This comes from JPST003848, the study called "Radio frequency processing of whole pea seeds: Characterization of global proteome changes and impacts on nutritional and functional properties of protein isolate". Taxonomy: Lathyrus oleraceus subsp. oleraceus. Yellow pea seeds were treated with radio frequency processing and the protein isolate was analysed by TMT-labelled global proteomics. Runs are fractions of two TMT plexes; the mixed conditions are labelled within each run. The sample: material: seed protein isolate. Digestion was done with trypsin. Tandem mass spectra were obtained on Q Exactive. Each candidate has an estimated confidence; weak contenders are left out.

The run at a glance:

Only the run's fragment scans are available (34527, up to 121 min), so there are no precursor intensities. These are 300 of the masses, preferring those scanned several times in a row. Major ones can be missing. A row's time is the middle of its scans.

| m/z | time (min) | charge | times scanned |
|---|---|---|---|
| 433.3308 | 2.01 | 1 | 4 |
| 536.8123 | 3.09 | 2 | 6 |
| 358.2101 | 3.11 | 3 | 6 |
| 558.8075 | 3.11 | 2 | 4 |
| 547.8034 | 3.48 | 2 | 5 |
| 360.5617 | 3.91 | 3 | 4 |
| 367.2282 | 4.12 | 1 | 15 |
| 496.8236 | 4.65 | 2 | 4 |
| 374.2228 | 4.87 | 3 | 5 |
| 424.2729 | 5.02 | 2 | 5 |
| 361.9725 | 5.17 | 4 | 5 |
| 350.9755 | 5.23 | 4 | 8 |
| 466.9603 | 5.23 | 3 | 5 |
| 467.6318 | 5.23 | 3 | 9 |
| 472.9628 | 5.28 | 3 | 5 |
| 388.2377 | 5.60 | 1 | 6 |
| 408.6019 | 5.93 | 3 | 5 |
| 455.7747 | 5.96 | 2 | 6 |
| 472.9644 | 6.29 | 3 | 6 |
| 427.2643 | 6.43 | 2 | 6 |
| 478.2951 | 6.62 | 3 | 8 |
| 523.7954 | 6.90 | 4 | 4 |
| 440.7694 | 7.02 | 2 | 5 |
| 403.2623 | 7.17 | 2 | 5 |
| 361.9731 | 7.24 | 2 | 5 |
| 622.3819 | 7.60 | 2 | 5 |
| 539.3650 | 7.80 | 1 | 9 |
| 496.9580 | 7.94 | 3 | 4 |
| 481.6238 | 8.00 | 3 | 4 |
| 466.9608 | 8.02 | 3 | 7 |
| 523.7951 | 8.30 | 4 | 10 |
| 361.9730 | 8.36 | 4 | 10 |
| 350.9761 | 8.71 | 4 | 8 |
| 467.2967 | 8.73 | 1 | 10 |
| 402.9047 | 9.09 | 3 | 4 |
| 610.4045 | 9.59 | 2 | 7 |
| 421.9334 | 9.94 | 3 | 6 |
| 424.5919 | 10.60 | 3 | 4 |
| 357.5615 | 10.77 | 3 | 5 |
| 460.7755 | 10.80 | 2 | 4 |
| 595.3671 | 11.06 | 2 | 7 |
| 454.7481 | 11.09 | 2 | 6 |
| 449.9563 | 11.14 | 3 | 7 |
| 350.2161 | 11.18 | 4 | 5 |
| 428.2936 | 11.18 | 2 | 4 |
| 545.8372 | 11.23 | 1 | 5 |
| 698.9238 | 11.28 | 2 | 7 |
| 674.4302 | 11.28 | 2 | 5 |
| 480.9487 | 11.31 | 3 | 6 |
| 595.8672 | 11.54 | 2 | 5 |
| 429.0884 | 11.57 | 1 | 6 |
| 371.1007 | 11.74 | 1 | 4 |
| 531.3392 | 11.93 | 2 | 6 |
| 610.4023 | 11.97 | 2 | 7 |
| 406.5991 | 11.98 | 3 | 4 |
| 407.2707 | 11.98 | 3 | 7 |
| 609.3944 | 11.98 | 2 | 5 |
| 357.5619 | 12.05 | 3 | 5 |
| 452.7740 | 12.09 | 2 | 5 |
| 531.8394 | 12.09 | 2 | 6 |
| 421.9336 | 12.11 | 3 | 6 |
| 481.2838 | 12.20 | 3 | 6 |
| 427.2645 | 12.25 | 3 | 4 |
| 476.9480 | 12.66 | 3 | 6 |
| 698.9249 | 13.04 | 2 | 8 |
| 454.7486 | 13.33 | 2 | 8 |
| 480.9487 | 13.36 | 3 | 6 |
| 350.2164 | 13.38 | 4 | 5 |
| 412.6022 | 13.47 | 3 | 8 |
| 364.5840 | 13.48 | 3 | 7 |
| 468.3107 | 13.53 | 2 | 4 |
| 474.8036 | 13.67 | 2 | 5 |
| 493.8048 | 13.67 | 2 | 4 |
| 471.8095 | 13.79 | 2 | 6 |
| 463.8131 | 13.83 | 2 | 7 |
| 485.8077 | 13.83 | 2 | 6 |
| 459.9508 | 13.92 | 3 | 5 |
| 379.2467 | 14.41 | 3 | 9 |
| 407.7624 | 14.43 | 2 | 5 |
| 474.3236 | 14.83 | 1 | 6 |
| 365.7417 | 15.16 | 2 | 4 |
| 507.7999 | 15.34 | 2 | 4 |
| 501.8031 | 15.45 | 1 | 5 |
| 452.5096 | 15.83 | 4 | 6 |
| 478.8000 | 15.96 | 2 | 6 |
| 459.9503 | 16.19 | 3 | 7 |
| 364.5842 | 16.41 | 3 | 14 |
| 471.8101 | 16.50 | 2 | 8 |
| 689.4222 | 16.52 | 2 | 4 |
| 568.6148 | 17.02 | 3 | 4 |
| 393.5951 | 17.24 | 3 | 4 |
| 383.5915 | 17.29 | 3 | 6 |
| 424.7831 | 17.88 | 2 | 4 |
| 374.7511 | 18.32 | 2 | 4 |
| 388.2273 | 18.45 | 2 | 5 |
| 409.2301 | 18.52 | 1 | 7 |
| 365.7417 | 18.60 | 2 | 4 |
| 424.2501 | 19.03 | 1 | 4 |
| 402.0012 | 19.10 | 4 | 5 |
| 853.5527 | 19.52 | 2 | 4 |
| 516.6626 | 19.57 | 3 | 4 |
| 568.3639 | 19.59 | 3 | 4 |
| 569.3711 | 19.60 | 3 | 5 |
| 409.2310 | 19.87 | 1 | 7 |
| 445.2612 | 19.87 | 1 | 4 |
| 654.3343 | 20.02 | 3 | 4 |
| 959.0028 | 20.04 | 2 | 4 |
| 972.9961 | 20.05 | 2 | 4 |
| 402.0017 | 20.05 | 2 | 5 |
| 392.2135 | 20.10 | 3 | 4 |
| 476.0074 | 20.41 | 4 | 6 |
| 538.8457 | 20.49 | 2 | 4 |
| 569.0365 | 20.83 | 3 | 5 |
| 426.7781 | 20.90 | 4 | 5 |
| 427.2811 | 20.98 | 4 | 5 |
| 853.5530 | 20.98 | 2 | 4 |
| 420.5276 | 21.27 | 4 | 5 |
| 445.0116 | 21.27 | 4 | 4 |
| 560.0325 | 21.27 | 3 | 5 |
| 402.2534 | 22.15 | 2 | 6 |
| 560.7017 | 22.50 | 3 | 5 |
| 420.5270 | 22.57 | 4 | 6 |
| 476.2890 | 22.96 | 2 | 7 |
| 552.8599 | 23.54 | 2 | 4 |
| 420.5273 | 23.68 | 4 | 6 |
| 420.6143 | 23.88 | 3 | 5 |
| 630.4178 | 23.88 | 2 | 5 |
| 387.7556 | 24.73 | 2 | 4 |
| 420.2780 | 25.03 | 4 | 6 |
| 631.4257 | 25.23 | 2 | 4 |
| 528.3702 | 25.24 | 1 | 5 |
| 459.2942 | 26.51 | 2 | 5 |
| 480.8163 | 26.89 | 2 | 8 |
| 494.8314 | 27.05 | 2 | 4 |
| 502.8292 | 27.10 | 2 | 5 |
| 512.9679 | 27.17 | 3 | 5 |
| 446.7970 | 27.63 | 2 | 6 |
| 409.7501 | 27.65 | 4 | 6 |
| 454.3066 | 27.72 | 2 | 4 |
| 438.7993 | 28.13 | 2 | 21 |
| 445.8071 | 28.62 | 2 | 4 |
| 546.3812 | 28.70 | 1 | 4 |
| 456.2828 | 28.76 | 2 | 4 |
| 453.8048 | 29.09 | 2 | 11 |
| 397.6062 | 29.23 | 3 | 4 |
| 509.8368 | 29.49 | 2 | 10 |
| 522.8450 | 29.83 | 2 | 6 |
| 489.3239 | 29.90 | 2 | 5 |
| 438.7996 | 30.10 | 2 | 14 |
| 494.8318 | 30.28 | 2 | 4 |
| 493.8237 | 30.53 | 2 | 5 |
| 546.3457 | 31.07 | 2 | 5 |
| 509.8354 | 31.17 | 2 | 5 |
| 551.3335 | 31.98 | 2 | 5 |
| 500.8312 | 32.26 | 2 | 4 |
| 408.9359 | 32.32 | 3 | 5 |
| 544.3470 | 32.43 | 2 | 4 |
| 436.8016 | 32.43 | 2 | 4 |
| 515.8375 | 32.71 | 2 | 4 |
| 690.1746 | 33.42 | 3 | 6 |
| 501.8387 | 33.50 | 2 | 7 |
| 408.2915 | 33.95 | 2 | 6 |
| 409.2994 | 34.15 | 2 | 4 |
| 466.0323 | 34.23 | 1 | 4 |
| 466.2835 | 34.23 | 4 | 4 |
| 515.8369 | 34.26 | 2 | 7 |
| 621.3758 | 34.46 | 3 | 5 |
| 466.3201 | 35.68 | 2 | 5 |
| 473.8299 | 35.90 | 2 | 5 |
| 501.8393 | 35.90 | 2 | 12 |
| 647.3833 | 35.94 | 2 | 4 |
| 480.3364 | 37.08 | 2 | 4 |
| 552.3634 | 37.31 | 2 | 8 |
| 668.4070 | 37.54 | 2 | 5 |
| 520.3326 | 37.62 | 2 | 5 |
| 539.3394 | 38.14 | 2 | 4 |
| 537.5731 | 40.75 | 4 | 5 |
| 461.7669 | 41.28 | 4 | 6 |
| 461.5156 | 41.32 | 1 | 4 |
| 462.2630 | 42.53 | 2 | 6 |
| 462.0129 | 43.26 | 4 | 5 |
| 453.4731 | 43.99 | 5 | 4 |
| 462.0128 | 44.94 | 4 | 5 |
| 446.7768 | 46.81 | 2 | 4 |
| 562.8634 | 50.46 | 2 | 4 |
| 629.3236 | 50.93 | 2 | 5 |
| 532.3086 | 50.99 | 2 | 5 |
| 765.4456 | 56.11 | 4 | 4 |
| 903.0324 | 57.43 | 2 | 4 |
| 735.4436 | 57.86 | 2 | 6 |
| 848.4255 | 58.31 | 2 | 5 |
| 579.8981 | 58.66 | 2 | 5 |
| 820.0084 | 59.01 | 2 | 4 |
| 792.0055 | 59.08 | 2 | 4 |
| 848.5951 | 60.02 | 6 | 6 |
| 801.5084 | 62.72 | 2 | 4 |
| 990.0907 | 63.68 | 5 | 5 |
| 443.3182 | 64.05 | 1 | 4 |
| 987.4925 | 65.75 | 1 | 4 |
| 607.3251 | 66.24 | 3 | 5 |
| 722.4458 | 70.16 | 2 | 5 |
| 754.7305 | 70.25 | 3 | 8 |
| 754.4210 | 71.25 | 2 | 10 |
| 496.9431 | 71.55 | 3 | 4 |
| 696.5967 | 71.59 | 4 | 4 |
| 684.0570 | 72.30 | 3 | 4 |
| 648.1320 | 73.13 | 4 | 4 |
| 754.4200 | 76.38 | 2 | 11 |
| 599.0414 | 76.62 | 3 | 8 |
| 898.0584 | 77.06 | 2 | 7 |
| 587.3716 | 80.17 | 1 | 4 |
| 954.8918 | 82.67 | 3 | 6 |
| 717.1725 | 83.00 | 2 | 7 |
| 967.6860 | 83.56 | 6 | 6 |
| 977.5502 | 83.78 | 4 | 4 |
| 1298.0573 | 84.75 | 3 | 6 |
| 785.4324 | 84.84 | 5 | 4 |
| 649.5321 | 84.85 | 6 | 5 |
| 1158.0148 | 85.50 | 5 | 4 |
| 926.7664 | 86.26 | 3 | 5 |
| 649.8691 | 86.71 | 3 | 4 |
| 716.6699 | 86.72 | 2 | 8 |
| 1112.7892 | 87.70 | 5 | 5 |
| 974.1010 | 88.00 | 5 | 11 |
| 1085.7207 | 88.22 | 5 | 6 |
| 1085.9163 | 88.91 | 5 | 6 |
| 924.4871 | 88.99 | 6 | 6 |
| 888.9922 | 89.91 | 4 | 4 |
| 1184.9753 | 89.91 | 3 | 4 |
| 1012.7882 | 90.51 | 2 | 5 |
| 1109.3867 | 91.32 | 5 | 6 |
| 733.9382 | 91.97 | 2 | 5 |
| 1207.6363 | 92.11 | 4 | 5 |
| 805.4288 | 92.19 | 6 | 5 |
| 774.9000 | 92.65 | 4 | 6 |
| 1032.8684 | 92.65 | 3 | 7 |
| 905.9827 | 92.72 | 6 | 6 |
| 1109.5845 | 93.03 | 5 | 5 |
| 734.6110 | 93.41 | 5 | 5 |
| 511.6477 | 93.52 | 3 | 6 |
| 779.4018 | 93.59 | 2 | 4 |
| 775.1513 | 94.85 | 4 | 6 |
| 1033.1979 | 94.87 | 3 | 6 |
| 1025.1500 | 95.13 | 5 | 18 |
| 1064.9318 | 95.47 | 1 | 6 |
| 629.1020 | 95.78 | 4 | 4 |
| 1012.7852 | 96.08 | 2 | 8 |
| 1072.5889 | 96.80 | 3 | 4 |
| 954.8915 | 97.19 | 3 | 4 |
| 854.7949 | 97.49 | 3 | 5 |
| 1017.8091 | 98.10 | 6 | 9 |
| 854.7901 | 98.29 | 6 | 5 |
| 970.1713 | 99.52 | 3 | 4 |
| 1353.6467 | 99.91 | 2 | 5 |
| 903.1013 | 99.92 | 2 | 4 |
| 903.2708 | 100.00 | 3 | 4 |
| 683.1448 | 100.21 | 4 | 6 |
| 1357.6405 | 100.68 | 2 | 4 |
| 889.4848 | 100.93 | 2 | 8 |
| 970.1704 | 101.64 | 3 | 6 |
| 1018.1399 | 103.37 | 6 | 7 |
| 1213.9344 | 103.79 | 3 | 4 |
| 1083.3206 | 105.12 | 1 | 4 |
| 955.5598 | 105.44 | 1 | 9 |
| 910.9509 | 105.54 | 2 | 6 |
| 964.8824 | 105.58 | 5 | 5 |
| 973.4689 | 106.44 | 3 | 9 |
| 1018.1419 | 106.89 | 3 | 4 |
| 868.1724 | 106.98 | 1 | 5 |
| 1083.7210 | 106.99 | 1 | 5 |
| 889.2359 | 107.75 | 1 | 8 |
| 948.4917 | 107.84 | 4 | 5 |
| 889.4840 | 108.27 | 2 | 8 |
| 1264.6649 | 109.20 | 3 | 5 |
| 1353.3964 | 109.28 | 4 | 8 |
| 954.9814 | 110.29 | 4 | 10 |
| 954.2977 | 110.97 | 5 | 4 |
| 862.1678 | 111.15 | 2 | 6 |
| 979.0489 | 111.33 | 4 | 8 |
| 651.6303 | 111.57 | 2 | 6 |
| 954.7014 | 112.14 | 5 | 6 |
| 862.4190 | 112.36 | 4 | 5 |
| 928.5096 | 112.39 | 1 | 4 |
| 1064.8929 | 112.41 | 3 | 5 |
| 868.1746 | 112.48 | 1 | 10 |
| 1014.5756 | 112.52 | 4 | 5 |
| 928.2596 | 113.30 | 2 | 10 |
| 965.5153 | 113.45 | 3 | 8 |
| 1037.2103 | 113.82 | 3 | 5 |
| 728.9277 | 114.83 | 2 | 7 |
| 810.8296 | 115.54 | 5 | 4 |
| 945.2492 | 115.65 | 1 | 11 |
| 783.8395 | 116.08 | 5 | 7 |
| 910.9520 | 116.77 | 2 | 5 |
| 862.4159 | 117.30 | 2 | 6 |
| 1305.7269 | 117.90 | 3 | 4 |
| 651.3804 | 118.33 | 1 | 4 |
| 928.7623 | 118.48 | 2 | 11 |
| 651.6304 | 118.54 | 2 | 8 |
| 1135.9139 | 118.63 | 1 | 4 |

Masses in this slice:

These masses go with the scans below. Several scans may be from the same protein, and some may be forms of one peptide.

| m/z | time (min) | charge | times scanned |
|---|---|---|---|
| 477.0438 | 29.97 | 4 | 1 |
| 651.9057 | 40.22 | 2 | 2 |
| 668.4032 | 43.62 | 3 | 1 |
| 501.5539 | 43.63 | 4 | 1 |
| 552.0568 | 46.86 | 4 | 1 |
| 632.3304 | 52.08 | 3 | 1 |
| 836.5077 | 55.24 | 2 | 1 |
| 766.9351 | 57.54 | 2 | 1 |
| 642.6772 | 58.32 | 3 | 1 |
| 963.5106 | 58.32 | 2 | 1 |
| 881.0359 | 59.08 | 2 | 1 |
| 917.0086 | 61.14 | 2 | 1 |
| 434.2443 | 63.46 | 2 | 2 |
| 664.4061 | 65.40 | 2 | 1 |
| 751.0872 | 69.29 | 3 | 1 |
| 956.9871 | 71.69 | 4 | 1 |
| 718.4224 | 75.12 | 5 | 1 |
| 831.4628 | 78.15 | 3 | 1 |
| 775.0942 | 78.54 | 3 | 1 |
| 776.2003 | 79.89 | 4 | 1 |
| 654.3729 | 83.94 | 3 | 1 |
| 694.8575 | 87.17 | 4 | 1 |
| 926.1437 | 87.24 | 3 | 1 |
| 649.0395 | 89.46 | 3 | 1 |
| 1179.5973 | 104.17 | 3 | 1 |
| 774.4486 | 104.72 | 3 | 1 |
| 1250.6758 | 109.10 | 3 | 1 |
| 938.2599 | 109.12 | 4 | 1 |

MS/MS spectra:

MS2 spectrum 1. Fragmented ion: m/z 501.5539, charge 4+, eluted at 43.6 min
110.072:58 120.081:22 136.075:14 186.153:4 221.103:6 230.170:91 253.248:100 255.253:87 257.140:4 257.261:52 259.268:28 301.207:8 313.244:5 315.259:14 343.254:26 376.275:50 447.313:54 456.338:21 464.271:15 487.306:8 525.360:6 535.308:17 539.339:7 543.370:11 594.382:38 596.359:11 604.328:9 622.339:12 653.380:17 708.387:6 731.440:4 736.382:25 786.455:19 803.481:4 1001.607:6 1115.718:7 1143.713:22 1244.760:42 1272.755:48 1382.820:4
Peak annotations: y1 = 376.275; y2 = 447.313; y3 = 594.382; y4 = 731.440; b1 = 343.254; b2 = 456.338; b3 = 543.370; b5 = 786.455; b6 = 1143.713; b7 = 1272.755; b3-H2O = 525.360; a1 = 315.259; a6 = 1115.718; a7 = 1244.760; int(K[+229.1629]E) = 487.306; Imm-H = 110.072; Imm-F = 120.081; intact tag = 230.170
Call: [+229.1629]-ILSQDK[+229.1629]EHFAK[+229.1629]
Estimated probability: 0.99
From: CCT-beta (KIW84_034237, A0A9D4XY30)

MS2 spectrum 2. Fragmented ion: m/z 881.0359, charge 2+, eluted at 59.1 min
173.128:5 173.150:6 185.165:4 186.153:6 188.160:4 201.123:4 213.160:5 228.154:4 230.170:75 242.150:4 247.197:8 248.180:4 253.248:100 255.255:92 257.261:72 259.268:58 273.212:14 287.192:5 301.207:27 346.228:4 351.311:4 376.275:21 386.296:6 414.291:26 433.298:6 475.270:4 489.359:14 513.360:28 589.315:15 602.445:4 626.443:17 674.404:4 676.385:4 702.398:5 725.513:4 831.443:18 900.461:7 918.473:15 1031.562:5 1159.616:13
Peak annotations: y1 = 376.275; y2 = 489.359; y3 = 602.445; b1 = 287.192; b3 = 475.270; b4 = 589.315; b5 = 702.398; b6 = 831.443; b7 = 918.473; b8 = 1031.562; b9 = 1159.616; b7-H2O = 900.461; a2 = 346.228; a5 = 674.404; intact tag = 230.170
Call: [+229.1629]-GSTNLESIQIIK[+229.1629]
Estimated probability: 0.90
From: CCT-beta (KIW84_034237, A0A9D4XY30)

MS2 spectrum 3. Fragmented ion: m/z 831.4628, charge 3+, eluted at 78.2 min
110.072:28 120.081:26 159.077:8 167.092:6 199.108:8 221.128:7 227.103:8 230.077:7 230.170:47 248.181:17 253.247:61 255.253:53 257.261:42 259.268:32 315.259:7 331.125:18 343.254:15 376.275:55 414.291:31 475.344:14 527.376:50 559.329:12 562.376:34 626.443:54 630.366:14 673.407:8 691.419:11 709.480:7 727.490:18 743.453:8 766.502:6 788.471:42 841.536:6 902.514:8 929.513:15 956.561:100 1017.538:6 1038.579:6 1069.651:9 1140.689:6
Peak annotations: y1 = 376.275; y2 = 475.344; y3 = 562.376; y4 = 691.419; y5 = 788.471; y6 = 902.514; y7 = 1017.538; b1 = 343.254; b2 = 414.291; b3 = 527.376; b4 = 626.443; b5 = 727.490; b7 = 841.536; b8 = 956.561; b9 = 1069.651; b10 = 1140.689; y4-H2O = 673.407; b5-H2O = 709.480; b6-H2O = 766.502; a1 = 315.259; int(TG) = 159.077; int(PE-CO) = 199.108; int(PE) = 227.103; int(DN) = 230.077; int(TGGD) = 331.125; Imm-F = 120.081; intact tag = 230.170
Call: [+229.1629]-LALVTGGDIASTFDNPESVK[+229.1629]
Estimated probability: 0.99
From: CCT-beta (KIW84_034237, A0A9D4XY30)

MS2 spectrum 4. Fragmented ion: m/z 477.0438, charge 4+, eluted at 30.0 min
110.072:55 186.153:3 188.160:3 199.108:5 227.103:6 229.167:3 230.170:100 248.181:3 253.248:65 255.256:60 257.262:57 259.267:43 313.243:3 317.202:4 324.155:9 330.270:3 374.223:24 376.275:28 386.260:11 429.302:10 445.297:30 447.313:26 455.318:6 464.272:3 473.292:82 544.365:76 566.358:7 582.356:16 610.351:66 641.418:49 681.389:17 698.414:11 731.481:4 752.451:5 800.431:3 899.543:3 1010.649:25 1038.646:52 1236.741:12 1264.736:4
Peak annotations: y1 = 376.275; y2 = 447.313; y3 = 544.365; y4 = 641.418; b1 = 317.202; b2 = 374.223; b3 = 473.292; b4 = 610.351; b5 = 681.389; b6 = 1038.646; b8 = 1264.736; y2-H2O = 429.302; y5-H2O = 752.451; a3 = 445.297; a4 = 582.356; a6 = 1010.649; a8 = 1236.741; int(PE-CO) = 199.108; int(PE) = 227.103; int(PEP) = 324.155; int(K[+229.1629]P) = 455.318; int(HAK[+229.1629]) = 566.358; Imm-H = 110.072; intact tag = 230.170
Call: [+229.1629]-SGVHAK[+229.1629]PEPPAK[+229.1629]
Estimated probability: 0.99
From: C2H2-type domain-containing protein (KIW84_057156, A0A9D4X544)

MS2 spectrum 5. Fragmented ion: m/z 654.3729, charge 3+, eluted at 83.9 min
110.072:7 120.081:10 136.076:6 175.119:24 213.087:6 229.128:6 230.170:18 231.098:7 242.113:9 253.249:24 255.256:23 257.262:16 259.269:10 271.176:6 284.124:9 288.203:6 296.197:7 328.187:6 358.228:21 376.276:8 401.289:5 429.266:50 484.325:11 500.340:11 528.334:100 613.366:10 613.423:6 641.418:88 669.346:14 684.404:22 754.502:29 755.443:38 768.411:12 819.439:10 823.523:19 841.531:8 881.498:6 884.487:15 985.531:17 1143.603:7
Peak annotations: y1 = 175.119; y2 = 288.203; y3 = 401.289; y7 = 819.439; b1 = 358.228; b2 = 429.266; b3 = 528.334; b4 = 641.418; b5 = 754.502; b6 = 841.531; y2-NH3 = 271.176; y4-CH4SO = 484.325; y5-CH4SO = 613.366; y6-CH4SO = 684.404; y7-CH4SO = 755.443; y8-CH4SO = 884.487; y9-CH4SO = 985.531; y11-CH4SO = 1143.603; b6-H2O = 823.523; a3 = 500.340; a4 = 613.423; int(TE-H2O) = 213.087; int(TE) = 231.098; intact tag = 230.170
Call: [+229.1629]-QAVLLSATEAAEM[+15.9949]ILR
Estimated probability: 0.99
From: CCT-beta (KIW84_034237, A0A9D4XY30)

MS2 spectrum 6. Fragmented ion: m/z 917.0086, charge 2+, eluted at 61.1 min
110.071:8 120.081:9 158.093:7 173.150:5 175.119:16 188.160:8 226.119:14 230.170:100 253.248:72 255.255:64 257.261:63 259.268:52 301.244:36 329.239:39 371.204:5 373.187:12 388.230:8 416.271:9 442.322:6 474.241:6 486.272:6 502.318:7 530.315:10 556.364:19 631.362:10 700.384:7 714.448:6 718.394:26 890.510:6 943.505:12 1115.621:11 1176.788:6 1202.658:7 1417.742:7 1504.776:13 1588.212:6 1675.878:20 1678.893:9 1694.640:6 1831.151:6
Peak annotations: y1 = 175.119; y3 = 388.230; y7 = 890.510; y9 = 1115.621; y10 = 1202.658; y12 = 1417.742; y13 = 1504.776; b1 = 329.239; b2 = 416.271; b3 = 530.315; b4 = 631.362; b5 = 718.394; b7 = 943.505; y1-NH3 = 158.093; y3-NH3 = 371.204; b5-H2O = 700.384; a1 = 301.244; a3 = 502.318; int(PQF) = 373.187; int(PQFL) = 486.272; Imm-F = 120.081; intact tag = 230.170
Call: [+229.1629]-VSNTSPQFLLENVR
Estimated probability: 0.99
From: DPP6 N-terminal domain-like protein (KIW84_052592, A0A9D4WS58)

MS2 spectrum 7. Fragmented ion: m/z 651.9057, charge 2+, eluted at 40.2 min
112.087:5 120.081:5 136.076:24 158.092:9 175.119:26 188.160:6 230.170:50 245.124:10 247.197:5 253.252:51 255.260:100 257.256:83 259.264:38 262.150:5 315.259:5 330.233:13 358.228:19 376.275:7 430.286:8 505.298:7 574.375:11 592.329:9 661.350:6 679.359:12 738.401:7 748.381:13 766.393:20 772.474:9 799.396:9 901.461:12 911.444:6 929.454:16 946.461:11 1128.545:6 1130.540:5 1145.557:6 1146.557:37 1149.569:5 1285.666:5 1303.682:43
Peak annotations: y1 = 376.275; y3 = 574.375; y5 = 772.474; b2 = 430.286; a1 = 315.259; intact tag = 230.170
Call: [+229.1629]-ISTPTPTK[+229.1629]
Estimated probability: 0.90
From: DEK-C domain-containing protein (KIW84_054739, A0A9D4WTX6)
Likely interfering peptide: [+229.1629]-QFSSSYLSR/2 at m/z 652.35, with y1 = 175.119; y2 = 262.150; b2 = 505.298; b3 = 592.329; b4 = 679.359; b5 = 766.393; y7 = 799.396; b6 = 929.454; y8 = 946.461

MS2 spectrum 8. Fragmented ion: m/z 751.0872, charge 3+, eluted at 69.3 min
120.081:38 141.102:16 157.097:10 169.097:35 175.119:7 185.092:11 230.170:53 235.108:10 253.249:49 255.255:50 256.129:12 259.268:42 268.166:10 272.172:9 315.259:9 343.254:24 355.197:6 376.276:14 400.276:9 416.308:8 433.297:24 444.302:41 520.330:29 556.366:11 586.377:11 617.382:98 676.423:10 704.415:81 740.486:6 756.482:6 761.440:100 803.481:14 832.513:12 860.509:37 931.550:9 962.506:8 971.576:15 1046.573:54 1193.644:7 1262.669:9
Peak annotations: y1 = 376.276; y2 = 433.297; y3 = 520.330; y4 = 617.382; y6 = 803.481; y8 = 971.576; b1 = 343.254; b2 = 444.302; b4 = 704.415; b5 = 761.440; b6 = 860.509; b7 = 931.550; b8 = 1046.573; b9 = 1193.644; b10-H2O = 1262.669; a1 = 315.259; a2 = 416.308; a4 = 676.423; a6 = 832.513; int(PA-CO) = 141.102; int(GV) = 157.097; int(PA) = 169.097; int(SP) = 185.092; int(FS) = 235.108; int(SPA) = 256.129; int(PAV) = 268.166; int(SPAV) = 355.197; Imm-F = 120.081; intact tag = 230.170
Call: [+229.1629]-LTPYGVADFSPAVSPSGK[+229.1629]
Estimated probability: 0.99
From: DPP6 N-terminal domain-like protein (KIW84_052592, A0A9D4WS58)

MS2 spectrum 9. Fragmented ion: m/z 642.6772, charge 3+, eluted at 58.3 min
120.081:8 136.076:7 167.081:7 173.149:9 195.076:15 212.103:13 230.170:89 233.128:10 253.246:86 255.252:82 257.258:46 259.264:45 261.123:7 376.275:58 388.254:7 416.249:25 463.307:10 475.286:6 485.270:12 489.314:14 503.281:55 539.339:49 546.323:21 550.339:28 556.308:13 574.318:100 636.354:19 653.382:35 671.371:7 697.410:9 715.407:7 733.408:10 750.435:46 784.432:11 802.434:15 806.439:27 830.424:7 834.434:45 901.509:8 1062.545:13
Peak annotations: y1 = 376.275; y2 = 539.339; y3 = 653.382; y4 = 750.435; b1 = 416.249; b2 = 503.281; b3 = 574.318; b4 = 671.371; b5 = 834.434; b7 = 1062.545; y3-NH3 = 636.354; y4-NH3 = 733.408; b2-H2O = 485.270; b3-H2O = 556.308; a1 = 388.254; a2 = 475.286; a3 = 546.323; a5 = 806.439; int(NP) = 212.103; int(PY-CO) = 233.128; int(PY) = 261.123; Imm-Y = 136.076; intact tag = 230.170
Call: [+229.1629]-WSAPYIDNPNYK[+229.1629]
Estimated probability: 0.99
From: Calnexin homolog (O82709)

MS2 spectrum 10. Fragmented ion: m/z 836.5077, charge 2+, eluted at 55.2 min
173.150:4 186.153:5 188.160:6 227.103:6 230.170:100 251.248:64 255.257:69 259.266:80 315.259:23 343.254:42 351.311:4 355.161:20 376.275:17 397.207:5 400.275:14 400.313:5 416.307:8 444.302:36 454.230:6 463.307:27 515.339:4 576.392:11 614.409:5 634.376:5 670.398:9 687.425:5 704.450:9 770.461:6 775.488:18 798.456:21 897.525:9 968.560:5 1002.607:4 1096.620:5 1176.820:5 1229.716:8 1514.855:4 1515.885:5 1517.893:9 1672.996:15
Peak annotations: y1 = 376.275; y2 = 463.307; y3 = 576.392; y4 = 704.450; y5 = 775.488; y7 = 1002.607; b1 = 343.254; b2 = 444.302; b4 = 670.398; b5 = 798.456; b6 = 897.525; b7 = 968.560; b8 = 1096.620; y4-NH3 = 687.425; a1 = 315.259; a2 = 416.307; a5 = 770.461; int(PEQ) = 355.161; int(PEQV) = 454.230; intact tag = 230.170
Call: [+229.1629]-LTPEQVAQISK[+229.1629]
Estimated probability: 0.99
From: Inhibitor I9 domain-containing protein (KIW84_062919, A0A9D4W698)

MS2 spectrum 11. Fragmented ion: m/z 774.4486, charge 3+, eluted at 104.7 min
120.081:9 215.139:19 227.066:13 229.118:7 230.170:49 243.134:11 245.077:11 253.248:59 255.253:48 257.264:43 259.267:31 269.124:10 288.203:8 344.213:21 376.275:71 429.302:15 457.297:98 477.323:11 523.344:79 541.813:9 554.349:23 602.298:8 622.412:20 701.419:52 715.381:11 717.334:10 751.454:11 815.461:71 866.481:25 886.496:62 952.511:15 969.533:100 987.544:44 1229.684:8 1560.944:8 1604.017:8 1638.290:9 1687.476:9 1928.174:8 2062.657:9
Peak annotations: y1 = 376.275; y2 = 523.344; y3 = 622.412; y4 = 751.454; y5 = 866.481; b1 = 344.213; b2 = 457.297; b3 = 554.349; b4 = 701.419; b5 = 815.461; b6 = 886.496; b7 = 987.544; b7-H2O = 969.533; a2 = 429.302; int(TI) = 215.139; int(DE-H2O) = 227.066; int(LD) = 229.118; int(IE) = 243.134; int(DE) = 245.077; Imm-F = 120.081; intact tag = 230.170
Call: [+229.1629]-NLPFNATIELLDEVFK[+229.1629]
Estimated probability: 0.99
From: Uncharacterized protein (KIW84_041559, A0A9D4XD79)

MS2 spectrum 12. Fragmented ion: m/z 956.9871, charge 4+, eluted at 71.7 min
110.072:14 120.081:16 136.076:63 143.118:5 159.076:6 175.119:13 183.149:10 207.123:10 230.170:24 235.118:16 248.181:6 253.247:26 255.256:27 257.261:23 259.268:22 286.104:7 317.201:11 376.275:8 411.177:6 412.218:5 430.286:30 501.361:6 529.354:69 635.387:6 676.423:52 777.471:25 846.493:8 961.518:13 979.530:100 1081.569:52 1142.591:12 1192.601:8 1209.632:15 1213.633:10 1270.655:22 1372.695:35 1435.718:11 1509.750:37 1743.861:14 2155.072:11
Peak annotations: y1 = 175.119; y5 = 635.387; y9 = 1081.569; y10 = 1209.632; y11 = 1372.695; y12 = 1509.750; y14 = 1743.861; y18 = 2155.072; b1 = 317.201; b2 = 430.286; b3 = 529.354; b4 = 676.423; b5 = 777.471; b7 = 979.530; b8 = 1142.591; b9 = 1213.633; b10 = 1270.655; y10-NH3 = 1192.601; b6-H2O = 846.493; b7-H2O = 961.518; a3 = 501.361; int(SA) = 159.076; int(PH-CO) = 207.123; int(PH) = 235.118; int(PISN) = 412.218; Imm-H = 110.072; Imm-F = 120.081; Imm-Y = 136.076; intact tag = 230.170
Call: [+229.1629]-SLVFTSDYAGISAEPISNPHHYQPYGEIFTVR
Estimated probability: 0.99
From: DPP6 N-terminal domain-like protein (KIW84_052592, A0A9D4WS58)

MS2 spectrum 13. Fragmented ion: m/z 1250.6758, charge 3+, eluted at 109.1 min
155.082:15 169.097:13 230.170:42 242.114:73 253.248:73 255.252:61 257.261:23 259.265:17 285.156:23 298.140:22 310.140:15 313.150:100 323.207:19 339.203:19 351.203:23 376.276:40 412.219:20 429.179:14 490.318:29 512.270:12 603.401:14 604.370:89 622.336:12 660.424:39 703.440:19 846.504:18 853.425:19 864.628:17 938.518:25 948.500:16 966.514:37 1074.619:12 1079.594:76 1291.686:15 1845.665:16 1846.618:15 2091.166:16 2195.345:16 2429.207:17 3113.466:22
Peak annotations: y1 = 376.276; y3 = 490.318; y4 = 603.401; y5 = 660.424; y6 = 846.504; y8 = 1074.619; b3 = 622.336; b6 = 853.425; b7 = 966.514; b8 = 1079.594; b7-H2O = 948.500; a7 = 938.518; int(GLGG) = 285.156; int(PTEAL) = 512.270; intact tag = 230.170
Call: [+229.1629]-TYQSGSLLPDQGFLPTEALISEVEVWGLGGK[+229.1629]
Estimated probability: 0.90
From: TLDc domain-containing protein (KIW84_052019, A0A9D5AEN9)

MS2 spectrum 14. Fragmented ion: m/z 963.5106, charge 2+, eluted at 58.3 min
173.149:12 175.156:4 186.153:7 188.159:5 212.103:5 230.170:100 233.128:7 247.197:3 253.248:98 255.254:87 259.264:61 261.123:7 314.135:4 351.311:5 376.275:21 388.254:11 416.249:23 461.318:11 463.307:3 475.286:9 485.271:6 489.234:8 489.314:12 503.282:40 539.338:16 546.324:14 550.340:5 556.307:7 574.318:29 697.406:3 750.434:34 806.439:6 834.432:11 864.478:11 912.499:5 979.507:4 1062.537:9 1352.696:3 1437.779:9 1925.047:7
Same neutral mass as scan 9, in a different charge state and at about the same time. Recurring here: that scan's b1, b2, b3, b5, b7, y1, y2 and y4.
Peak annotations: y1 = 376.275; y2 = 539.338; y4 = 750.434; y5 = 864.478; y6 = 979.507; y9 = 1352.696; b1 = 416.249; b2 = 503.282; b3 = 574.318; b5 = 834.432; b7 = 1062.537; b2-H2O = 485.271; b3-H2O = 556.307; a1 = 388.254; a2 = 475.286; a3 = 546.324; a5 = 806.439; int(PYID) = 489.234; intact tag = 230.170
Call: [+229.1629]-WSAPYIDNPNYK[+229.1629]
Estimated probability: 0.99
From: Calnexin homolog (O82709)

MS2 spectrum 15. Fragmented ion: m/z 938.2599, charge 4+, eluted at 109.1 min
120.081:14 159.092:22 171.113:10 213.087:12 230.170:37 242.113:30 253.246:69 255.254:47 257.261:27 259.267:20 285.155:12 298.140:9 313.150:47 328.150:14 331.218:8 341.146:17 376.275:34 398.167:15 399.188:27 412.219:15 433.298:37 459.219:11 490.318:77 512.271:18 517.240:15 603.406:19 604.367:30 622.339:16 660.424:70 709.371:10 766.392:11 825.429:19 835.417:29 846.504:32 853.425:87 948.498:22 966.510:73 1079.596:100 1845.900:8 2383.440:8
Same neutral mass as scan 13, in a different charge state and at about the same time. The peaks in common include that scan's b6, b7, b8, y1, y3, y4, y5 and y6.
Peak annotations: y1 = 376.275; y2 = 433.298; y3 = 490.318; y4 = 603.406; y5 = 660.424; y6 = 846.504; b1 = 331.218; b3 = 622.339; b4 = 709.371; b5 = 766.392; b6 = 853.425; b7 = 966.510; b8 = 1079.596; b6-H2O = 835.417; b7-H2O = 948.498; a6 = 825.429; int(GL) = 171.113; int(PD) = 213.087; int(GLGG) = 285.155; int(PTE) = 328.150; int(PDQ) = 341.146; int(PDQG) = 398.167; int(PTEA) = 399.188; int(PTEAL) = 512.271; Imm-F = 120.081; Imm-W = 159.092; intact tag = 230.170
Call: [+229.1629]-TYQSGSLLPDQGFLPTEALISEVEVWGLGGK[+229.1629]
Estimated probability: 0.90
From: TLDc domain-containing protein (KIW84_052019, A0A9D5AEN9)

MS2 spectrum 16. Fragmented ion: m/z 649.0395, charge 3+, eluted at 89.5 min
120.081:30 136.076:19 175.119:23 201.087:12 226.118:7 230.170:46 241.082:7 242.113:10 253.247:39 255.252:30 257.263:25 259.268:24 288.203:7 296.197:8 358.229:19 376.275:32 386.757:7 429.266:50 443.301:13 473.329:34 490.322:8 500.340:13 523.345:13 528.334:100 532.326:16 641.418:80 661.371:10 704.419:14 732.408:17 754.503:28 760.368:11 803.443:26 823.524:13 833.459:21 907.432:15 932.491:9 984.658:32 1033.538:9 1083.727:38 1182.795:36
Compared with scan 5, the neutral mass is about 16.00 Da lighter. Recurring here: scan 5's b1, b2, b3, b4, b5, y1 and y2. Shifted by that mass: that scan's y7 to 803.443.
Peak annotations: y1 = 175.119; y2 = 288.203; y4 = 532.326; y5 = 661.371; y6 = 732.408; y7 = 803.443; y8 = 932.491; y9 = 1033.538; b1 = 358.229; b2 = 429.266; b3 = 528.334; b4 = 641.418; b5 = 754.503; b6-H2O = 823.524; a3 = 500.340; int(EA) = 201.087; intact tag = 230.170
Call: [+229.1629]-QAVLLSATEAAEMILR
Estimated probability: 0.99
From: CCT-beta (KIW84_034237, A0A9D4XY30)

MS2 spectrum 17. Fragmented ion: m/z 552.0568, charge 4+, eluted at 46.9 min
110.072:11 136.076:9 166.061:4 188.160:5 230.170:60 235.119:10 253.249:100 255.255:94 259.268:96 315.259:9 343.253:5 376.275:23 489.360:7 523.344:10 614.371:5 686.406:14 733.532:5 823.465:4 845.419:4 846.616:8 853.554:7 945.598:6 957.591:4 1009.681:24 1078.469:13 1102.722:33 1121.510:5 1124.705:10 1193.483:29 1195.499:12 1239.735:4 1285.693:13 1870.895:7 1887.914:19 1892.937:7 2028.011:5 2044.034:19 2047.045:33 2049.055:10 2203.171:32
Peak annotations: y1 = 376.275; y2 = 523.344; y3 = 686.406; y4 = 823.465; b7 = 1285.693; Imm-H = 110.072; Imm-Y = 136.076; intact tag = 230.170
Call: [+229.1629]-DK[+229.1629]PWANDPHYFK[+229.1629]
Estimated probability: 0.90
From: Proteasome regulatory particle subunit RPN11 (KIW84_050903, A0A9D4WMK4)

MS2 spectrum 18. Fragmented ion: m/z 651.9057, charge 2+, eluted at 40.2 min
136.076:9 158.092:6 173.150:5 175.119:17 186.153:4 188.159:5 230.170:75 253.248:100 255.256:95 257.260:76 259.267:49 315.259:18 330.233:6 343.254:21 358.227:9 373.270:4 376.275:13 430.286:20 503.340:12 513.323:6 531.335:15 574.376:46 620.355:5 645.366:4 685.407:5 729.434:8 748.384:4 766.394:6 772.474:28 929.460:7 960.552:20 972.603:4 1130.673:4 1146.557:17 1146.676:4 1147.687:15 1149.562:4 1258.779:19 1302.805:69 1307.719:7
The same precursor as scan 7 and at about the same time. The peaks in common include that scan's b2, y1, y3 and y5.
Peak annotations: y1 = 376.275; y3 = 574.376; y5 = 772.474; y7 = 960.552; b1 = 343.254; b2 = 430.286; b3 = 531.335; b5 = 729.434; b3-H2O = 513.323; a1 = 315.259; a3 = 503.340; precursor = 1302.805; intact tag = 230.170
Call: [+229.1629]-ISTPTPTK[+229.1629]
Estimated probability: 0.99
From: DEK-C domain-containing protein (KIW84_054739, A0A9D4WTX6)

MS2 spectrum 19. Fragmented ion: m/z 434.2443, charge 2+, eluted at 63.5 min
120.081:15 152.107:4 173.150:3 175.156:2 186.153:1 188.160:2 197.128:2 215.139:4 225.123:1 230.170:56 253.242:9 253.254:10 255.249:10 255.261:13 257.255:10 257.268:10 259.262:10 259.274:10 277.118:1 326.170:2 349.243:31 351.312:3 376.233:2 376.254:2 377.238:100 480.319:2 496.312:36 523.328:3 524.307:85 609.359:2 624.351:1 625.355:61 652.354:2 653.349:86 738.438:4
Peak annotations: none
Call: no confident match

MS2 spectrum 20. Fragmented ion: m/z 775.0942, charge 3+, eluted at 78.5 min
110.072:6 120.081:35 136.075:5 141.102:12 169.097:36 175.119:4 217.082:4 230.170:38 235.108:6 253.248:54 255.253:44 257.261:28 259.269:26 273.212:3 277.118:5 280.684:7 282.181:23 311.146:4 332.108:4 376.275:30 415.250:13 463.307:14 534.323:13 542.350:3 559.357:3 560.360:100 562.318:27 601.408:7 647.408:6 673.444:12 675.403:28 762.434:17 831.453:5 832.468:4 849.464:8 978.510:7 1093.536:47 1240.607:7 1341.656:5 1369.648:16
Peak annotations: y1 = 376.275; y2 = 463.307; y3 = 560.360; y3(2+) = 280.684; y4 = 673.444; b2 = 415.250; b3 = 562.318; b4 = 675.403; b5 = 762.434; b6 = 849.464; b7 = 978.510; b8 = 1093.536; b9 = 1240.607; b10 = 1369.648; y3-H2O = 542.350; b6-H2O = 831.453; a1 = 273.212; a3 = 534.323; a4 = 647.408; a10 = 1341.656; int(PA-CO) = 141.102; int(PA) = 169.097; int(SE) = 217.082; int(FE) = 277.118; int(PAL) = 282.181; int(SED) = 332.108; Imm-F = 120.081; intact tag = 230.170
Call: [+229.1629]-ANFLSSEDFEPALIPSK[+229.1629]
Estimated probability: 0.99
From: Calnexin homolog (O82709)

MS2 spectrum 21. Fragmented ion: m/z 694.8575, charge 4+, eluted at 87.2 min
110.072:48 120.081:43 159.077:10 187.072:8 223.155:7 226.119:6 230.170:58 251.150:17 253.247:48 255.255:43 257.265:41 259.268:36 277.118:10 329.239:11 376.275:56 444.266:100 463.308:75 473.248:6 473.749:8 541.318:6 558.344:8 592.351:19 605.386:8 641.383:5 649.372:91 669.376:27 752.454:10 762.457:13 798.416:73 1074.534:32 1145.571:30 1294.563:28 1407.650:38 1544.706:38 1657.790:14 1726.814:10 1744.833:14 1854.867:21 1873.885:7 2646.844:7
Peak annotations: y1 = 376.275; y2 = 463.308; y3 = 592.351; y4 = 649.372; y5 = 762.457; b1 = 329.239; b2 = 444.266; b3 = 541.318; b4 = 669.376; b5 = 798.416; b7 = 1074.534; b8 = 1145.571; b9 = 1294.563; b10 = 1407.650; b11 = 1544.706; b12 = 1657.790; b13 = 1744.833; y2-H2O(2+) = 223.155; b13-H2O = 1726.814; b14-H2O = 1854.867; a4 = 641.383; int(GE-CO) = 159.077; int(GE) = 187.072; int(PQ) = 226.119; int(IH) = 251.150; int(EF) = 277.118; Imm-H = 110.072; Imm-F = 120.081; intact tag = 230.170
Call: [+229.1629]-VDPQEFEAC[+45.9877]IHLSQAALGESK[+229.1629]
Estimated probability: 0.90
From: C2H2-type domain-containing protein (KIW84_057156, A0A9D4X544)

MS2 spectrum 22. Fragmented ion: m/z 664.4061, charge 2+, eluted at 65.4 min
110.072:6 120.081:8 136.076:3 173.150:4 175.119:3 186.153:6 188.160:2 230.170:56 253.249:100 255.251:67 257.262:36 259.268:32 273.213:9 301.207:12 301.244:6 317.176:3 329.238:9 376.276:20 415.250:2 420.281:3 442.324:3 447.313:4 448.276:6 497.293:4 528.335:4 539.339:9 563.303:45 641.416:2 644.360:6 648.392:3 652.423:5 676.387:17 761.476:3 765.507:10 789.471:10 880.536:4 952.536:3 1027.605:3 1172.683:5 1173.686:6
Peak annotations: y1 = 376.276; y2 = 539.339; y3 = 652.423; y4 = 765.507; y5 = 880.536; y6 = 1027.605; b1 = 301.207; b2 = 448.276; b3 = 563.303; b4 = 676.387; b5 = 789.471; b6 = 952.536; a1 = 273.213; a2 = 420.281; a4 = 648.392; a5 = 761.476; Imm-F = 120.081; Imm-Y = 136.076; intact tag = 230.170
Call: [+229.1629]-AFDLLYK[+229.1629]
Estimated probability: 0.99
From: Calnexin homolog (O82709)

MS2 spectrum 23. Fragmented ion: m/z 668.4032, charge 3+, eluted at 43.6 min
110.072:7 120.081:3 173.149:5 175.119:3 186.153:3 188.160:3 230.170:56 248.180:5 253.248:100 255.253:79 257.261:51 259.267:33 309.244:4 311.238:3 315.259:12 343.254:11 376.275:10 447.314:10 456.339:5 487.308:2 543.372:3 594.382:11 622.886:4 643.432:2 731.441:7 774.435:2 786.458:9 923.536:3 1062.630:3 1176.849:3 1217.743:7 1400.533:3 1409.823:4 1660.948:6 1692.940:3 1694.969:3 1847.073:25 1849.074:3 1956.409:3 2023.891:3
The same neutral mass as scan 1, at another charge and at about the same time. The peaks in common include scan 1's b1, b2, b3, b5, y1, y2, y3 and y4.
Peak annotations: y1 = 376.275; y2 = 447.314; y3 = 594.382; y4 = 731.441; y6 = 1217.743; y9(2+) = 774.435; y10 = 1660.948; b1 = 343.254; b2 = 456.339; b3 = 543.372; b5 = 786.458; b8 = 1409.823; a1 = 315.259; Imm-H = 110.072; Imm-F = 120.081; intact tag = 230.170
Call: [+229.1629]-ILSQDK[+229.1629]EHFAK[+229.1629]
Estimated probability: 0.99
From: CCT-beta (KIW84_034237, A0A9D4XY30)

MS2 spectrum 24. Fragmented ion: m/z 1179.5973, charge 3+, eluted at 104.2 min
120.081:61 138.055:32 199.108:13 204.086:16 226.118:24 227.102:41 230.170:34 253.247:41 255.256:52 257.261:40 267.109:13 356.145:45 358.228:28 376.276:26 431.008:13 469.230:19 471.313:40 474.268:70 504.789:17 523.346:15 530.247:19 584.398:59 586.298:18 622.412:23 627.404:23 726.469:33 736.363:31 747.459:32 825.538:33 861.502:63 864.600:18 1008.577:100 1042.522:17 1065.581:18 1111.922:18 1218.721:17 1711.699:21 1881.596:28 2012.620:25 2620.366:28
Peak annotations: y4 = 474.268; y6 = 736.363; y9(2+) = 530.247; b1 = 358.228; b2 = 471.313; b3 = 584.398; b4 = 747.459; b5 = 861.502; b6 = 1008.577; int(PEE) = 356.145; int(PEEL) = 469.230; Imm-F = 120.081; intact tag = 230.170
Call: [+229.1629]-QLIYNFPEELFADAGILAIEHADFDGIER isolated at M+1
Estimated probability: 0.90
From: CCT-beta (KIW84_034237, A0A9D4XY30)

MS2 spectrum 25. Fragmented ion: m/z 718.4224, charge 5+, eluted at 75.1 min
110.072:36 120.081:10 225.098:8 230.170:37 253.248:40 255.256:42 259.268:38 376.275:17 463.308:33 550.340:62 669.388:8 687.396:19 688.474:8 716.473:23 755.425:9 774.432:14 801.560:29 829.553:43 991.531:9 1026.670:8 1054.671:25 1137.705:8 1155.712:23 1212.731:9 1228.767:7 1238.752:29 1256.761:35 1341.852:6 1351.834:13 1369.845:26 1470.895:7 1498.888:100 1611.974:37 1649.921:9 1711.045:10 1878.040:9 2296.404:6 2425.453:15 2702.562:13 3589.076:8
Peak annotations: y1 = 376.275; y2 = 463.308; y3 = 550.340; y4 = 687.396; y5 = 774.432; y10 = 1649.921; y12 = 1878.040; b2 = 716.473; b3 = 829.553; b5 = 1054.671; b6 = 1155.712; b7 = 1256.761; b8 = 1369.845; b9 = 1498.888; b10 = 1611.974; b11 = 1711.045; b14 = 2296.404; b15 = 2425.453; y4-H2O = 669.388; b6-H2O = 1137.705; b7-H2O = 1238.752; b8-H2O = 1351.834; a2 = 688.474; a3 = 801.560; a5 = 1026.670; a7 = 1228.767; a8 = 1341.852; a9 = 1470.895; int(SH) = 225.098; Imm-H = 110.072; Imm-F = 120.081; intact tag = 230.170
Call: [+229.1629]-EK[+229.1629]IPQTTLELVLDK[+229.1629]EFELSHSSK[+229.1629]
Estimated probability: 0.99
From: C2H2-type domain-containing protein (KIW84_057156, A0A9D4X544)

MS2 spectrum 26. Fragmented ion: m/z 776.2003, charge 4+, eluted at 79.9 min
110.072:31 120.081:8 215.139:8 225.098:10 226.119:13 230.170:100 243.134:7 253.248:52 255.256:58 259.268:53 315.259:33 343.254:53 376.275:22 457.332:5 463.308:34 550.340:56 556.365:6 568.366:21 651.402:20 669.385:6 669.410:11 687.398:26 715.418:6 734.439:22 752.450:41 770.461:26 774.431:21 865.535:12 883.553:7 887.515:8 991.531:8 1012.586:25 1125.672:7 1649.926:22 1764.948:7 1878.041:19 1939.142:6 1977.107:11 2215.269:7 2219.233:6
Relative to scan 25, the neutral mass is about 486.30 Da lighter. Shared peaks include scan 25's y1, y2, y3, y4, y5, y10 and y12. Moved by the same mass: scan 25's b3 to 343.254 (b1 here), b5 to 568.366 (b3 here), b6 to 669.410 (b4 here), b7 to 770.461 (b5 here), b8 to 883.553 (b6 here).
Peak annotations: y1 = 376.275; y2 = 463.308; y3 = 550.340; y4 = 687.398; y5 = 774.431; y6 = 887.515; y10 = 1649.926; y11 = 1764.948; y12 = 1878.041; y13 = 1977.107; y15 = 2219.233; b1 = 343.254; b3 = 568.366; b4 = 669.410; b5 = 770.461; b6 = 883.553; b7 = 1012.586; b8 = 1125.672; b13 = 1939.142; b15 = 2215.269; y4-H2O = 669.385; b4-H2O = 651.402; b5-H2O = 752.450; b6-H2O = 865.535; a1 = 315.259; int(TL) = 215.139; int(SH) = 225.098; int(PQ) = 226.119; int(LE) = 243.134; int(LDK[+229.1629]E) = 715.418; Imm-H = 110.072; Imm-F = 120.081; intact tag = 230.170
Call: [+229.1629]-IPQTTLELVLDK[+229.1629]EFELSHSSK[+229.1629]
Estimated probability: 0.99
From: C2H2-type domain-containing protein (KIW84_057156, A0A9D4X544)

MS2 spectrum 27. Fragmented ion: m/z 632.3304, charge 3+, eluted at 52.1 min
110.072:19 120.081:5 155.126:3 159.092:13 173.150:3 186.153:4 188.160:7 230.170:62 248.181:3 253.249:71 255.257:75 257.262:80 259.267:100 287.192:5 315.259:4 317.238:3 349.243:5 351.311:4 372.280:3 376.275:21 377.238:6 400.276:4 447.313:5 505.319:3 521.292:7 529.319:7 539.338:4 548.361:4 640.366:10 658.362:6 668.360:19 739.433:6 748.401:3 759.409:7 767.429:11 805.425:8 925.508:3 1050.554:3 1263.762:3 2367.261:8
Peak annotations: y1 = 376.275; y2 = 505.319; y4 = 748.401; y5 = 805.425; b1 = 377.238; b3 = 521.292; b4 = 668.360; b5 = 767.429; a1 = 349.243; a4 = 640.366; a5 = 739.433; Imm-H = 110.072; Imm-F = 120.081; Imm-W = 159.092; intact tag = 230.170
Call: [+229.1629]-FSGFVWHGNEEK[+229.1629]
Estimated probability: 0.90
From: DEK-C domain-containing protein (KIW84_054739, A0A9D4WTX6)

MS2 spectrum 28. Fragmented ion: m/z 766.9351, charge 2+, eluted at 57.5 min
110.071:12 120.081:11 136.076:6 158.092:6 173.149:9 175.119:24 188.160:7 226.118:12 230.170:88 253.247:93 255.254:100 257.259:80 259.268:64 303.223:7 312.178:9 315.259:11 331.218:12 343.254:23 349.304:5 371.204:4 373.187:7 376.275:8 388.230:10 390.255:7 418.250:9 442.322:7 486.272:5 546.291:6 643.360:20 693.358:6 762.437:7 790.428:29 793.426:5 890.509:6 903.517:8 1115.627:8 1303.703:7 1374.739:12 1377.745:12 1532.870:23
Compared with scan 6, this peptide measures about 300.15 Da lighter. Recurring here: that scan's y1, y3, y7 and y9. Moved by the same mass: scan 6's b4 to 331.218 (b1 here), b5 to 418.250 (b2 here), b7 to 643.360 (b4 here).
Peak annotations: y1 = 175.119; y3 = 388.230; y7 = 890.509; y9 = 1115.627; b1 = 331.218; b2 = 418.250; b4 = 643.360; b5 = 790.428; b6 = 903.517; y1-NH3 = 158.092; y3-NH3 = 371.204; a1 = 303.223; a2 = 390.255; a5 = 762.437; precursor = 1532.870; int(PQF) = 373.187; int(PQFL) = 486.272; Imm-F = 120.081; intact tag = 230.170
Call: [+229.1629]-TSPQFLLENVR
Estimated probability: 0.99
From: DPP6 N-terminal domain-like protein (KIW84_052592, A0A9D4WS58)

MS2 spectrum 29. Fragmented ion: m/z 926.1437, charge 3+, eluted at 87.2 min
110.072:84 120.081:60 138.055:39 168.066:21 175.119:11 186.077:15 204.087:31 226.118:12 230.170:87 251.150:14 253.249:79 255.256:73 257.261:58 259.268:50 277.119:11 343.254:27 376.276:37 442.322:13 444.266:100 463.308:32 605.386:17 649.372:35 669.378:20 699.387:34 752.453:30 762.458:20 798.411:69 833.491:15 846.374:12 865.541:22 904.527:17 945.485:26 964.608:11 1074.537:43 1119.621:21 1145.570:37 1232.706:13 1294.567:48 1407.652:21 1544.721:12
The same neutral mass as scan 21, in a different charge state and at about the same time. Recurring here: scan 21's b8, b9, b10, b11, y1, y2, y4 and y5.
Peak annotations: y1 = 376.276; y2 = 463.308; y4 = 649.372; y5 = 762.458; y6 = 833.491; y7 = 904.527; y9 = 1119.621; y10 = 1232.706; b2 = 444.266; b4 = 669.378; b6 = 945.485; b7 = 1074.537; b8 = 1145.570; b9 = 1294.567; b10 = 1407.652; b11 = 1544.721; int(PQ) = 226.118; int(IH) = 251.150; int(EF) = 277.119; Imm-H = 110.072; Imm-F = 120.081; intact tag = 230.170
Call: [+229.1629]-VDPQEFEAC[+45.9877]IHLSQAALGESK[+229.1629]
Estimated probability: 0.90
From: C2H2-type domain-containing protein (KIW84_057156, A0A9D4X544)

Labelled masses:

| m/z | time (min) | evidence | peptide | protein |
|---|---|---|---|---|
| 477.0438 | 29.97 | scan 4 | [+229.1629]-SGVHAK[+229.1629]PEPPAK[+229.1629] | C2H2-type domain-containing protein (A0A9D4X544) |
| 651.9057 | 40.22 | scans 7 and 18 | [+229.1629]-ISTPTPTK[+229.1629] | DEK-C domain-containing protein (A0A9D4WTX6) |
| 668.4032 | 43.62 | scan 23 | [+229.1629]-ILSQDK[+229.1629]EHFAK[+229.1629] | CCT-beta (A0A9D4XY30) |
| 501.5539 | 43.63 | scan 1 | [+229.1629]-ILSQDK[+229.1629]EHFAK[+229.1629] | CCT-beta (A0A9D4XY30) |
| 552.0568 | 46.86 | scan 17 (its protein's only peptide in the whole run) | [+229.1629]-DK[+229.1629]PWANDPHYFK[+229.1629] | Proteasome regulatory particle subunit RPN11 (A0A9D4WMK4) (rests on one peptide) |
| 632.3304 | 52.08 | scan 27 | [+229.1629]-FSGFVWHGNEEK[+229.1629] | DEK-C domain-containing protein (A0A9D4WTX6) |
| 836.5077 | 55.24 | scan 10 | [+229.1629]-LTPEQVAQISK[+229.1629] | Inhibitor I9 domain-containing protein (A0A9D4W698) |
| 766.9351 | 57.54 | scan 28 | [+229.1629]-TSPQFLLENVR | DPP6 N-terminal domain-like protein (A0A9D4WS58) |
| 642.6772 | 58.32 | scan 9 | [+229.1629]-WSAPYIDNPNYK[+229.1629] | Calnexin homolog (O82709) |
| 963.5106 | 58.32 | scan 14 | [+229.1629]-WSAPYIDNPNYK[+229.1629] | Calnexin homolog (O82709) |
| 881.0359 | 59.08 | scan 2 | [+229.1629]-GSTNLESIQIIK[+229.1629] | CCT-beta (A0A9D4XY30) |
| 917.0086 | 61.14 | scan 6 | [+229.1629]-VSNTSPQFLLENVR | DPP6 N-terminal domain-like protein (A0A9D4WS58) |
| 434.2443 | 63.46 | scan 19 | unlabelled | - |
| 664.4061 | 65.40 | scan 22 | [+229.1629]-AFDLLYK[+229.1629] | Calnexin homolog (O82709) |
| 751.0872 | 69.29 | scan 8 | [+229.1629]-LTPYGVADFSPAVSPSGK[+229.1629] | DPP6 N-terminal domain-like protein (A0A9D4WS58) |
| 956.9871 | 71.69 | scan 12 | [+229.1629]-SLVFTSDYAGISAEPISNPHHYQPYGEIFTVR | DPP6 N-terminal domain-like protein (A0A9D4WS58) |
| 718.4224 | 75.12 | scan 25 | [+229.1629]-EK[+229.1629]IPQTTLELVLDK[+229.1629]EFELSHSSK[+229.1629] | C2H2-type domain-containing protein (A0A9D4X544) |
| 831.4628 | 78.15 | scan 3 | [+229.1629]-LALVTGGDIASTFDNPESVK[+229.1629] | CCT-beta (A0A9D4XY30) |
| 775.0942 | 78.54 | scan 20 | [+229.1629]-ANFLSSEDFEPALIPSK[+229.1629] | Calnexin homolog (O82709) |
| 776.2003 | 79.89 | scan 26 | [+229.1629]-IPQTTLELVLDK[+229.1629]EFELSHSSK[+229.1629] | C2H2-type domain-containing protein (A0A9D4X544) |
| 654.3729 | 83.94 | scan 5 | [+229.1629]-QAVLLSATEAAEM[+15.9949]ILR | CCT-beta (A0A9D4XY30) |
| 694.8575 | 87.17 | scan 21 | [+229.1629]-VDPQEFEAC[+45.9877]IHLSQAALGESK[+229.1629] | C2H2-type domain-containing protein (A0A9D4X544) |
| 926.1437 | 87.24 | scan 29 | [+229.1629]-VDPQEFEAC[+45.9877]IHLSQAALGESK[+229.1629] | C2H2-type domain-containing protein (A0A9D4X544) |
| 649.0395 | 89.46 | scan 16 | [+229.1629]-QAVLLSATEAAEMILR | CCT-beta (A0A9D4XY30) |
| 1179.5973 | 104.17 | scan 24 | [+229.1629]-QLIYNFPEELFADAGILAIEHADFDGIER isolated at M+1 | CCT-beta (A0A9D4XY30) |
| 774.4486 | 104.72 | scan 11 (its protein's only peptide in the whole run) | [+229.1629]-NLPFNATIELLDEVFK[+229.1629] | Uncharacterized protein (A0A9D4XD79) (rests on one peptide) |
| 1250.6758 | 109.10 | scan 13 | [+229.1629]-TYQSGSLLPDQGFLPTEALISEVEVWGLGGK[+229.1629] | TLDc domain-containing protein (A0A9D5AEN9) |
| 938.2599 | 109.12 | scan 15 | [+229.1629]-TYQSGSLLPDQGFLPTEALISEVEVWGLGGK[+229.1629] | TLDc domain-containing protein (A0A9D5AEN9) |

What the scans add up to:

- Scans 1, 2, 3, 5, 16, 23 and 24: 5 peptides of CCT-beta (KIW84_034237, A0A9D4XY30). These scans cover residues 166-176, 187-198, 289-337 and 496-511 of its 527 residues.
- Scans 4, 21, 25, 26 and 29: 4 peptides of C2H2-type domain-containing protein (KIW84_057156, A0A9D4X544). These scans cover residues 18-38, 65-87 and 149-160 of its 308 residues.
- Scans 6, 8, 12 and 28: 4 peptides of DPP6 N-terminal domain-like protein (KIW84_052592, A0A9D4WS58). These scans cover residues 203-220, 381-394 and 603-634 of its 697 residues.
- Scans 7, 18 and 27: 2 peptides of DEK-C domain-containing protein (KIW84_054739, A0A9D4WTX6). These scans cover residues 559-570 and 800-807 of its 915 residues.
- Scans 9, 14, 20 and 22: 3 peptides of Calnexin homolog (O82709). These scans cover residues 215-231, 338-349 and 446-452 of its 551 residues.